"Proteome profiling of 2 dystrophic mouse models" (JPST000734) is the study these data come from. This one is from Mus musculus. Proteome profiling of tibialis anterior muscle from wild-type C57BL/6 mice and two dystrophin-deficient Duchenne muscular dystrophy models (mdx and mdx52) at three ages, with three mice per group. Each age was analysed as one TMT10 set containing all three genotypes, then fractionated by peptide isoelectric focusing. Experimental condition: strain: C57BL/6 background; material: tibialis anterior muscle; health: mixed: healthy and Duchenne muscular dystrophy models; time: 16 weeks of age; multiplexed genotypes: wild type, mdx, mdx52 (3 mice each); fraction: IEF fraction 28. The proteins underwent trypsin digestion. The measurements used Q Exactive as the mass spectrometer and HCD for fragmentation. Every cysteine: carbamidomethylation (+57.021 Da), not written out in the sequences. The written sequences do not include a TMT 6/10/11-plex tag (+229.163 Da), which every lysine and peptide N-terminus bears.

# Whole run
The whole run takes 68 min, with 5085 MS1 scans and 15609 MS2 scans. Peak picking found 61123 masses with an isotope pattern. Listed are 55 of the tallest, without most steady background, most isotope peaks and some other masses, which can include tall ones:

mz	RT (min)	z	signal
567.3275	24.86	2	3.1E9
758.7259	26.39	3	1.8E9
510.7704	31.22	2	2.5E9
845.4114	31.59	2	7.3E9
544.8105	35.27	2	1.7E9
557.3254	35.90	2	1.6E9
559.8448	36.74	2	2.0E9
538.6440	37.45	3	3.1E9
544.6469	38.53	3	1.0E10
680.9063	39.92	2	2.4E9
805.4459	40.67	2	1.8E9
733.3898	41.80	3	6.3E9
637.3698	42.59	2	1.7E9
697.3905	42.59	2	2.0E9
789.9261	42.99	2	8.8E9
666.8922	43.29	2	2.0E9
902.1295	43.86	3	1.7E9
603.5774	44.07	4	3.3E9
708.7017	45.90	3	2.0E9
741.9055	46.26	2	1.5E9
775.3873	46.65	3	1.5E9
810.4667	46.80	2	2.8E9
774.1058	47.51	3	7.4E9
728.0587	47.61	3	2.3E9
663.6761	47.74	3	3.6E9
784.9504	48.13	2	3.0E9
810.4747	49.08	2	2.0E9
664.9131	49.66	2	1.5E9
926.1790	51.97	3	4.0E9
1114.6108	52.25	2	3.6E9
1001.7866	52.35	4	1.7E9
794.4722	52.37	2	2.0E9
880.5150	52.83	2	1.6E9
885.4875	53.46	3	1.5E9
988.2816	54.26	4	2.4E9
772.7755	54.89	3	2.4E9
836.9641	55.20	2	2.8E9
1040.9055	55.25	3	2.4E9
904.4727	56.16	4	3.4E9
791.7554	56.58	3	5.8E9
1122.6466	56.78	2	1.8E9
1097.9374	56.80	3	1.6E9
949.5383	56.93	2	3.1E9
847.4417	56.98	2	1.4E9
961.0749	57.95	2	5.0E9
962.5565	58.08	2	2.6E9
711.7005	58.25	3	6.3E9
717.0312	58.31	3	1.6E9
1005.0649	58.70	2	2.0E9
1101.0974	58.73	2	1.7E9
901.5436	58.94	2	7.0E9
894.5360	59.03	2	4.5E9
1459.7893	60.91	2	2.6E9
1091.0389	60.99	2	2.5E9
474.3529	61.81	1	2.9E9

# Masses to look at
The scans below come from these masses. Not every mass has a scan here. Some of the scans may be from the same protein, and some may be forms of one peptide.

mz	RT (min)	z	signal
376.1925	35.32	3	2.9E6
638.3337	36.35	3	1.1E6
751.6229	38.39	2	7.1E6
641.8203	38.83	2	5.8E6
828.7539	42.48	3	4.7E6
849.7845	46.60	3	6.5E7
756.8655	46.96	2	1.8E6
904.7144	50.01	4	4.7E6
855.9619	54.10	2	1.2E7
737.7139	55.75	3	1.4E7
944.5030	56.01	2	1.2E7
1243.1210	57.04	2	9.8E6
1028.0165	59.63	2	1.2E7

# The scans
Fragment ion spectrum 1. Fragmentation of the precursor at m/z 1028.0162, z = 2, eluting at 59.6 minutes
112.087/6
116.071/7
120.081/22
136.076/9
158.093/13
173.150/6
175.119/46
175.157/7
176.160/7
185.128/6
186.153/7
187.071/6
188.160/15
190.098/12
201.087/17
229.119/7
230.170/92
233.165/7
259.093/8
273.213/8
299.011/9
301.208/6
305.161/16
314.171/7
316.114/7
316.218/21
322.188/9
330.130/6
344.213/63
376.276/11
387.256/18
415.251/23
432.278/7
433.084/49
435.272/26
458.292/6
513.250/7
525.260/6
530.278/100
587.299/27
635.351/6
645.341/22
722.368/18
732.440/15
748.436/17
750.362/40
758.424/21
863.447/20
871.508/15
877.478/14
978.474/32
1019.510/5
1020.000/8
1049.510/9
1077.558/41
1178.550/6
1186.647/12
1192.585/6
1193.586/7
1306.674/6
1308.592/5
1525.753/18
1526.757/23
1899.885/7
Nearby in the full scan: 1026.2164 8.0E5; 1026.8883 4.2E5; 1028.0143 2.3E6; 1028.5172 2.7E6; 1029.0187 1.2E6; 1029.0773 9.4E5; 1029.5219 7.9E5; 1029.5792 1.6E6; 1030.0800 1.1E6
Candidates:
* NADGYIDAEELAEIFR 99%
Protein: Troponin C, skeletal muscle (Tnnc2, P20801)
What each peak is: 530.28: b3 | 230.17: cleaved tag | 344.21: b1 | 175.12: y1 | 1077.56: y9 | 750.36: b5 | 978.47: b7 | 587.30: b4 | 435.27: y3 | 415.25: b2 | 1526.76: y13 iso1 | 120.08: Imm-F | 316.22: a1 | 863.45: b6 | 387.26: a2 | 722.37: a5 | 1525.75: y13 | 201.09: internal AE | 748.44: y6 | 305.16: y2-NH3 | 877.48: y7 | 158.09: y1-NH3 | 322.19: y2 | 1049.51: b8 | 136.08: Imm-Y | 259.09: internal EE | 1193.59: y10 iso1 | 314.17: internal ELA | 229.12: internal ID | 316.11: internal DAE | 513.25: b3-NH3 | 330.13: internal AEE | 1192.59: y10 | 1178.55: b9 | 112.09: Imm-R-NH3 | 635.35: y5 | 185.13: internal LA | 187.07: internal AD | 1019.51: precursor-NH3^2

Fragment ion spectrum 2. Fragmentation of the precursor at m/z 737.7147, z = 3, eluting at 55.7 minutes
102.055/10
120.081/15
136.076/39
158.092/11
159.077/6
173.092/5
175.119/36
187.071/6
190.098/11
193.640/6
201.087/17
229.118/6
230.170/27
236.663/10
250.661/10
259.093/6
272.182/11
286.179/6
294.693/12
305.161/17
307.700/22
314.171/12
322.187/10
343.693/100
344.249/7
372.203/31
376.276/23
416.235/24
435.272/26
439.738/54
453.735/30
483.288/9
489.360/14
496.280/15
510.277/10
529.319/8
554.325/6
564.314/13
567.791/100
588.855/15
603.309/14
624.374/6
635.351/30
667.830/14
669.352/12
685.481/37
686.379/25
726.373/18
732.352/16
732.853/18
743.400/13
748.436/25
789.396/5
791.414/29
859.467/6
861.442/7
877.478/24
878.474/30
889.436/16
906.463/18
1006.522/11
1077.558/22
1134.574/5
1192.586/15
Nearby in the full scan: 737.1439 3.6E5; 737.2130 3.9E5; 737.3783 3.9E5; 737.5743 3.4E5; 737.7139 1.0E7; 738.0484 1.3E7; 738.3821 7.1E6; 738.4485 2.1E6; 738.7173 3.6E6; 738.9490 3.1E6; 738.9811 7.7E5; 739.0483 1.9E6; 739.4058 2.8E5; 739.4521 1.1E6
Against scan 1, the neutral mass is about 156.10 Da heavier. The peaks in common include that scan's y1, y2, y3, y5, y6, y7, y9 and y10. Moved by the same mass: that scan's b3 to 686.38 (b4 here), b4 to 743.40 (b5 here), b5 to 906.46 (b6 here), b7 to 1134.57 (b8 here).
Candidates:
* RNADGYIDAEELAEIFR 99%
Protein: Troponin C, skeletal muscle (Tnnc2, P20801)
What each peak is: 567.79: b8^2 | 343.69: b4^2 | 136.08: Imm-Y | 175.12: y1 | 372.20: b5^2 | 878.47: a6 | 635.35: y5 | 453.74: b6^2 | 230.17: cleaved tag | 435.27: y3 | 686.38: b4 | 748.44: y6 | 877.48: y7 | 1077.56: y9 | 732.85: b11^2 iso1 | 726.37: b5-NH3 | 906.46: b6 | 201.09: internal AE | 305.16: y2-NH3 | 732.35: b11^2 | 889.44: b6-NH3 | 1192.59: y10 | 120.08: Imm-F | 667.83: b10^2 | 603.31: b9^2 | 564.31: y4 | 743.40: b5 | 669.35: b4-NH3 | 314.17: internal ELA | 1006.52: y8 | 158.09: y1-NH3 | 322.19: y2 | 510.28: b7^2 | 102.06: Imm-E | 250.66: b2^2 | 483.29: b2-NH3 | 159.08: internal AD-CO | 259.09: internal EE | 187.07: internal AD | 229.12: internal ID | 859.47: y7-H2O | 286.18: b3^2 | 193.64: b1^2 | 554.33: b3-NH3 | 1134.57: b8 | 173.09: internal AE-CO

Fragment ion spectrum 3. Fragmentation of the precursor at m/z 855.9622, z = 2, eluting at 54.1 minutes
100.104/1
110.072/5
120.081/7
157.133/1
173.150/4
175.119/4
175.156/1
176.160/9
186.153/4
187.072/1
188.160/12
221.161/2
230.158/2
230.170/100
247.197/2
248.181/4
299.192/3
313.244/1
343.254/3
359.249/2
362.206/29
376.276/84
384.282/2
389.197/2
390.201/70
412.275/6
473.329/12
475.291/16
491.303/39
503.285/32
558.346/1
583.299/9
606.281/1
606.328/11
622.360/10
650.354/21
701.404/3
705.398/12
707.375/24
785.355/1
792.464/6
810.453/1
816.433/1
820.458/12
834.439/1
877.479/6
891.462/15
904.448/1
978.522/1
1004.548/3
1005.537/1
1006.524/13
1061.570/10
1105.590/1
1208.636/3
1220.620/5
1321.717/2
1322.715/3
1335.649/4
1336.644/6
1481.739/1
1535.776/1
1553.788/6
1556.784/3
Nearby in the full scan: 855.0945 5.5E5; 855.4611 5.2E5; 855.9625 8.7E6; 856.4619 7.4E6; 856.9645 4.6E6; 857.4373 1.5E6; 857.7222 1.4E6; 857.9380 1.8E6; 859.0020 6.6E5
Candidates:
* CLFGLGEVDDK 99%
Protein: Kelch-like protein 41 (Klhl41, A2AUC9)
What each peak is: 230.17: cleaved tag | 376.28: y1 | 390.20: b1 | 491.30: y2 | 503.29: b2 | 362.21: a1 | 707.38: b4 | 650.35: b3 | 475.29: a2 | 891.46: y6 | 1006.52: b7 | 820.46: b5 | 705.40: y4 | 606.33: y3 | 1061.57: y8 | 622.36: a3 | 120.08: Imm-F | 877.48: b6 | 1336.64: b10 iso1 | 792.46: a5 | 1220.62: b9 | 1335.65: b10 | 1208.64: y9 | 1004.55: y7 | 1321.72: y10 | 359.25: y1-NH3 | 816.43: y5-H2O | 978.52: a7 | 834.44: y5 | 187.07: internal GE | 1105.59: b8

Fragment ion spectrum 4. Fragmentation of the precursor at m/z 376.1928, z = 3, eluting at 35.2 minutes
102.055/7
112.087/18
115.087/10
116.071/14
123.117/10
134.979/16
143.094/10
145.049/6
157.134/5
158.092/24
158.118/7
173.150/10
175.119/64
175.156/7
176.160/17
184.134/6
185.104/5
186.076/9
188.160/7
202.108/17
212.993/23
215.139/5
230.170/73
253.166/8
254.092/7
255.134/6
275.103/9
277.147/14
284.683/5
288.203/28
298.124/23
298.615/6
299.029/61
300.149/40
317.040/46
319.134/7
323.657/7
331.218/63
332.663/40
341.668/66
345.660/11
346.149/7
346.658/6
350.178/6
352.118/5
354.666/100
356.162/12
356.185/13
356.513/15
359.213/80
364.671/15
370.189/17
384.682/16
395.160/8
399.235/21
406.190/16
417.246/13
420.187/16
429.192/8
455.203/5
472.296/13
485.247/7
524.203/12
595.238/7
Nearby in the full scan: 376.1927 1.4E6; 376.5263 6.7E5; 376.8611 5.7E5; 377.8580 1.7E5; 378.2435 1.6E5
Candidates:
* ELAEELR + a calcium ion in place of two protons (+37.947 Da) (site open) 90%
Protein: Kelch-like protein 41 (Klhl41, A2AUC9)
What each peak is: 359.21: b1 | 230.17: cleaved tag | 175.12: y1 | 331.22: a1 | 288.20: y2 | 158.09: y1-NH3 | 399.24: y3-H2O | 112.09: Imm-R-NH3 | 370.19: precursor-H2O^3 | 384.68: y6^2 | 472.30: b2 | 417.25: y3 | 102.06: Imm-E | 319.13: y5-H2O^2 | 352.12: internal LAE[Cation:Ca]

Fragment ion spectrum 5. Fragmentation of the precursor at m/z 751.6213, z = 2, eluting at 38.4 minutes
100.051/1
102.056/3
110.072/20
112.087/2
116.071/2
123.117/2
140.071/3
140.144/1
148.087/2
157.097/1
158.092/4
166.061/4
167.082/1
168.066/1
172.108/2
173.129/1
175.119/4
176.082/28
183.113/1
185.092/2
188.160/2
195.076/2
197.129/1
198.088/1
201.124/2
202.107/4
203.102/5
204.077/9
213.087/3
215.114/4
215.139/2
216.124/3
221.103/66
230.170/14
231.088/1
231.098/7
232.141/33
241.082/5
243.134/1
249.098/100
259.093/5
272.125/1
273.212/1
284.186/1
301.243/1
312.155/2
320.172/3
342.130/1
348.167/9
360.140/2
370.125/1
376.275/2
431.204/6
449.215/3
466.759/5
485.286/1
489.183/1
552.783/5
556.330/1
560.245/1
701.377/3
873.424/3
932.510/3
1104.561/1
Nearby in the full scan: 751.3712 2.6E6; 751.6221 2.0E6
Candidates: unknown

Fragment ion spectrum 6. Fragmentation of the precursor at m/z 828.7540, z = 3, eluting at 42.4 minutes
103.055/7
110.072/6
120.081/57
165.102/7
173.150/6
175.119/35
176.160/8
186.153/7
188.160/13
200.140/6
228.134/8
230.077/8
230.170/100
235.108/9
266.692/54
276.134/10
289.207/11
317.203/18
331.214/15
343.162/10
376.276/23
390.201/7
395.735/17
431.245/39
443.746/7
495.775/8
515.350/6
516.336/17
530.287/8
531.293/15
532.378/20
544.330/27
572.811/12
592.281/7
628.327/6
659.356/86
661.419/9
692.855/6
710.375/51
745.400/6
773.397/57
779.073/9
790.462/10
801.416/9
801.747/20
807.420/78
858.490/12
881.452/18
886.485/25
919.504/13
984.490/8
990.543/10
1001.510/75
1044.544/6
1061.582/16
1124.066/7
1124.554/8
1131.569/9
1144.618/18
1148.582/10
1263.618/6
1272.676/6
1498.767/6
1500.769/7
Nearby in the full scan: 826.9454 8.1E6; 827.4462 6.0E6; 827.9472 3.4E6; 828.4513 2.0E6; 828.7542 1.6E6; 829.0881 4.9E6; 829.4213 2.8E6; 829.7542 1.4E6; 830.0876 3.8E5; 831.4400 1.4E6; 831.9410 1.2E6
Candidates:
* SNLN[Deamidated]NIDFQM[Oxidation]AAEEEKR 98%
Protein: Adenylosuccinate lyase (Adsl, P54822)
What each peak is: 230.17: cleaved tag | 659.36: b4 | 807.42: precursor-CH4SO^3 | 1001.51: b7 | 773.40: b5 | 120.08: Imm-F | 266.69: y2^2 | 431.25: b2 | 175.12: y1 | 544.33: b3 | 886.49: b6 | 532.38: y2 | 1144.62: y8-CH4SO | 317.20: b1 | 395.74: y4^2 | 516.34: a3 | 1061.58: y7 | 531.29: y7^2 | 331.21: y3^2 | 919.50: y5 | 858.49: a6 | 289.21: a1 | 790.46: y4 | 1148.58: b8 | 990.54: y6 | 276.13: internal FQ | 343.16: internal NLN[Deamidated] | 661.42: y3 | 228.13: internal NL | 984.49: b7-NH3 | 230.08: internal N[Deamidated]N | 495.78: y6^2 | 1044.54: y7-NH3 | 515.35: y2-NH3 | 1272.68: y9-CH4SO | 745.40: a5 | 200.14: internal NL-CO

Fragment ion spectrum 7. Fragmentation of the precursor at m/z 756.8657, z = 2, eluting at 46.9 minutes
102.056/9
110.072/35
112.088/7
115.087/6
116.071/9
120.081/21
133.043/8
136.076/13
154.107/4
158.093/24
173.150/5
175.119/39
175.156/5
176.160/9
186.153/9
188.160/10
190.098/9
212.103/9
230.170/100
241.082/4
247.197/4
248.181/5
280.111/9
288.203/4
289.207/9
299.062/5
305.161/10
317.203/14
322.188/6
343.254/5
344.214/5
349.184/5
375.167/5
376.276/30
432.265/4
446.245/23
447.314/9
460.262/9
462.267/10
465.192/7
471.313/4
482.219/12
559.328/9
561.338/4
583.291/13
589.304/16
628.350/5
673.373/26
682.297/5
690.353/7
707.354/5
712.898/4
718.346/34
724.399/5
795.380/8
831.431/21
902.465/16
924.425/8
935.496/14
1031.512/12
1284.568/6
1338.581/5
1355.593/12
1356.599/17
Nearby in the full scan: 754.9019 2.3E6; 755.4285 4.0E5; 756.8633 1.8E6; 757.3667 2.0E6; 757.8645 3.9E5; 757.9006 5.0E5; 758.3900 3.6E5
Candidates:
* SEE[Methyl]ELAECFR 50%
* SE[Methyl]EELAECFR 40%
Protein: Troponin C, skeletal muscle (Tnnc2, P20801)
What each peak is (top candidate): 230.17: cleaved tag | 175.12: y1 | 718.35: b4 | 158.09: y1-NH3 | 446.25: b2 | 120.08: Imm-F | 831.43: b5 | 589.30: b3 | 902.47: b6 | 317.20: b1 | 482.22: y3 | 1031.51: b7 | 305.16: y2-NH3 | 289.21: a1 | 102.06: Imm-E | 924.43: y7 | 133.04: Imm-C(cam) | 795.38: y6 | 690.35: a4 | 112.09: Imm-R-NH3 | 465.19: y3-NH3 | 322.19: y2 | 682.30: y5

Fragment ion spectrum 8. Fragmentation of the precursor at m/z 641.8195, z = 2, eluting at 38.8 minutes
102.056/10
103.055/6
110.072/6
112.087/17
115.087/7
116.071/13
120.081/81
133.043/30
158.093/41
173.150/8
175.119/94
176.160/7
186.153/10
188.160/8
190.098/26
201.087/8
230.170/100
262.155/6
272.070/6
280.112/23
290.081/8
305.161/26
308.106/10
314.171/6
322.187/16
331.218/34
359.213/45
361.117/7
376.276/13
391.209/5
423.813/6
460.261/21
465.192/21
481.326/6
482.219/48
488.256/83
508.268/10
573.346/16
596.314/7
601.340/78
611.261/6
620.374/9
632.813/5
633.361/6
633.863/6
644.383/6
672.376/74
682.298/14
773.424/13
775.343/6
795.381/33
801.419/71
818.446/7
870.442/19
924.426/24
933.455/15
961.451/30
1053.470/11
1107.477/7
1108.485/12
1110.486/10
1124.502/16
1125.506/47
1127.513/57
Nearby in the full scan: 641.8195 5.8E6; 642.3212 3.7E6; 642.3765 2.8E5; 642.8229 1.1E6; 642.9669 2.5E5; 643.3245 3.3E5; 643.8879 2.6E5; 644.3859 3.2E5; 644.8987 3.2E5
Candidates:
* EELAECFR 99%
Protein: Troponin C, skeletal muscle (Tnnc2, P20801)
What each peak is: 230.17: cleaved tag | 175.12: y1 | 488.26: b2 | 120.08: Imm-F | 601.34: b3 | 672.38: b4 | 801.42: b5 | 482.22: y3 | 359.21: b1 | 158.09: y1-NH3 | 331.22: a1 | 795.38: y6 | 133.04: Imm-C(cam) | 961.45: b6 | 305.16: y2-NH3 | 924.43: y7 | 280.11: internal CF-CO | 460.26: a2 | 465.19: y3-NH3 | 112.09: Imm-R-NH3 | 573.35: a3 | 322.19: y2 | 933.46: a6 | 682.30: y5 | 773.42: a5 | 102.06: Imm-E | 308.11: internal CF | 201.09: internal AE | 290.08: internal EC | 361.12: internal AEC | 611.26: y4 | 272.07: internal EC-H2O | 314.17: internal ELA | 644.38: a4 | 632.81: precursor-H2O^2

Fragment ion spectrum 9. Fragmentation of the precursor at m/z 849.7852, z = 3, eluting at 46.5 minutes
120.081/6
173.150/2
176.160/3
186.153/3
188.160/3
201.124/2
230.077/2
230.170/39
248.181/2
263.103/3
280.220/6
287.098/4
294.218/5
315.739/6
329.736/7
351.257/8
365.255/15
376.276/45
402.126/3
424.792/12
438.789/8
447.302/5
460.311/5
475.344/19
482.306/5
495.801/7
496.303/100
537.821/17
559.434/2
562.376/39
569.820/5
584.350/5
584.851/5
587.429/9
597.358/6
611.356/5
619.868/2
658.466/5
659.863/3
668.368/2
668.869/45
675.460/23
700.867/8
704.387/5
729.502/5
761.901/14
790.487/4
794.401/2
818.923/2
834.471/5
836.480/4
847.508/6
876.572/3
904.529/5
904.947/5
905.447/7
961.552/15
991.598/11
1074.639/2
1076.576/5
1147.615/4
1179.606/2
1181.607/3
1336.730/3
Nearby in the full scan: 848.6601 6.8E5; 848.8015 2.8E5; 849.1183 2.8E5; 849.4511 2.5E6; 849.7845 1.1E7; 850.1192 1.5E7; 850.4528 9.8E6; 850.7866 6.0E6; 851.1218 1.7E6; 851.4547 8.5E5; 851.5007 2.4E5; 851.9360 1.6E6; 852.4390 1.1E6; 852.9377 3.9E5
Candidates:
* KAAFDM[Oxidation]FDADGGGDISVK 99%
Protein: Troponin C, skeletal muscle (Tnnc2, P20801)
What each peak is: 496.30: b5^2 | 376.28: y1 | 562.38: y3 | 230.17: cleaved tag | 675.46: y4 | 475.34: y2 | 961.55: y8 | 365.26: b3^2 | 991.60: b5 | 587.43: b1 | 700.87: b8^2 | 438.79: b4^2 | 329.74: b2^2 | 120.08: Imm-F | 847.51: y6 | 294.22: b1^2 | 569.82: b6^2 | 729.50: b3 | 658.47: b2 | 904.53: y7 | 1076.58: y9 | 790.49: y5 | 1147.62: y10 | 287.10: internal DGGG | 876.57: b4 | 263.10: internal FD | 1336.73: b8-CH4SO | 559.43: a1 | 1074.64: b6-CH4SO | 201.12: internal IS | 230.08: internal DGG

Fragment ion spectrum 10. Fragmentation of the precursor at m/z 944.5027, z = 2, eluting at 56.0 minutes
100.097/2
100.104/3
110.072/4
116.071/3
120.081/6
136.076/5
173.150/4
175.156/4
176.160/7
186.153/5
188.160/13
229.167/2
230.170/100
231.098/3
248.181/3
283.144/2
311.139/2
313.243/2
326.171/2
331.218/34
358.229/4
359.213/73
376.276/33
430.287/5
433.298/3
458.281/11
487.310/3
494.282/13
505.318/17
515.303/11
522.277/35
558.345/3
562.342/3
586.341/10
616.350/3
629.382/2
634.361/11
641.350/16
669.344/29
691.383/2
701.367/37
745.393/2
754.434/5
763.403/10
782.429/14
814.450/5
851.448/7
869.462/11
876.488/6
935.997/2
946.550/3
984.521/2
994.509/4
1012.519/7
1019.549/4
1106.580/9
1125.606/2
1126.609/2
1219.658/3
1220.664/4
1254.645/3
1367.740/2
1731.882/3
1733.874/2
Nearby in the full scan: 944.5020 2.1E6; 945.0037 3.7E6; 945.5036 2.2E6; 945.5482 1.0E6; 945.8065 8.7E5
Candidates:
* EYFLSE[Methyl]IEEEK 90%
Protein: Kelch-like protein 41 (Klhl41, A2AUC9)
What each peak is: 230.17: cleaved tag | 359.21: b1 | 522.28: b2 | 331.22: a1 | 376.28: y1 | 669.34: b3 | 505.32: y2 | 641.35: a3 | 782.43: b4 | 494.28: a2 | 634.36: y3 | 869.46: b5 | 763.40: y4 | 1106.58: y7 | 1012.52: b6 | 851.45: b5-H2O | 876.49: y5 | 120.08: Imm-F | 754.43: a4 | 136.08: Imm-Y | 994.51: b6-H2O | 1019.55: y6 | 1220.66: y8 iso1 | 231.10: internal SE[Methyl] | 1219.66: y8 | 1254.65: b8 | 487.31: y2-H2O | 616.35: y3-H2O | 283.14: internal YF-CO | 745.39: y4-H2O | 1126.61: b7 iso1 | 984.52: a6 | 936.00: precursor-NH3^2 | 311.14: internal YF | 1125.61: b7

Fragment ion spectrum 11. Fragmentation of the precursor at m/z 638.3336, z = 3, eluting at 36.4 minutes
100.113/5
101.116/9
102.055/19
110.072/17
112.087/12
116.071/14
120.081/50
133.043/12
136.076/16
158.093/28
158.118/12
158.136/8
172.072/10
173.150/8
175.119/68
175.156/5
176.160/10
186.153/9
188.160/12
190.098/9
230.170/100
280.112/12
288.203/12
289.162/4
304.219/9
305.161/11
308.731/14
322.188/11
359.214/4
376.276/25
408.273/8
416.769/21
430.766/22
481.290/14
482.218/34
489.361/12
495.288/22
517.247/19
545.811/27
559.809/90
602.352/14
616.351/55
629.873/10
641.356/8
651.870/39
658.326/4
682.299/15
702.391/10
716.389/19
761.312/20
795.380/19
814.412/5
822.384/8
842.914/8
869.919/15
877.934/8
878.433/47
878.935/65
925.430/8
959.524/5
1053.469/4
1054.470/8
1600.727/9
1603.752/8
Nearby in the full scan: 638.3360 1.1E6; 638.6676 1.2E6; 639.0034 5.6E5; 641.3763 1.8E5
Relative to scan 8, this peptide measures about 630.35 Da heavier. Recurring here: scan 8's y1, y2, y3, y5 and y6.
Candidates:
* GKSEEELAECFR 99%
Protein: Troponin C, skeletal muscle (Tnnc2, P20801)
What each peak is: 230.17: cleaved tag | 559.81: b6^2 | 175.12: y1 | 616.35: b7^2 | 120.08: Imm-F | 651.87: b8^2 | 482.22: y3 | 158.09: y1-NH3 | 430.77: b4^2 | 495.29: b5^2 | 102.06: Imm-E | 795.38: y6 | 716.39: b9^2 | 682.30: y5 | 112.09: Imm-R-NH3 | 133.04: Imm-C(cam) | 322.19: y2 | 305.16: y2-NH3 | 1053.47: y8

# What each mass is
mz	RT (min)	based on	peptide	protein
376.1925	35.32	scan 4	ELAEELR plus a calcium ion in place of two protons (+37.947 Da), site not determined	Klhl41
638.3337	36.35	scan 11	GKSEEELAECFR	Tnnc2
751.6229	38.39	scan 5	unlabelled	-
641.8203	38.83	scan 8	EELAECFR	Tnnc2
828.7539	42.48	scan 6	SNLN[Deamidated]NIDFQM[Oxidation]AAEEEKR	Adsl
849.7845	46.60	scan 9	KAAFDM[Oxidation]FDADGGGDISVK	Tnnc2
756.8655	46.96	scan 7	SEE[Methyl]ELAECFR (site uncertain)	Tnnc2
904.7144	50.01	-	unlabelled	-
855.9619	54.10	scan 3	CLFGLGEVDDK	Klhl41
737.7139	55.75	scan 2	RNADGYIDAEELAEIFR	Tnnc2
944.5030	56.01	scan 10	EYFLSE[Methyl]IEEEK	Klhl41
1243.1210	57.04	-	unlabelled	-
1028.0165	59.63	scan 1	NADGYIDAEELAEIFR	Tnnc2

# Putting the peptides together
- Scans 1, 2, 7, 8, 9 and 11: 6 peptides of Troponin C, skeletal muscle (Tnnc2, P20801). These scans cover residues 21-38, 90-101 and 105-121 of its 160 residues.
- Scans 3, 4 and 10: 3 peptides of Kelch-like protein 41 (Klhl41, A2AUC9). These scans cover residues 6-12, 60-70 and 389-399 of its 606 residues.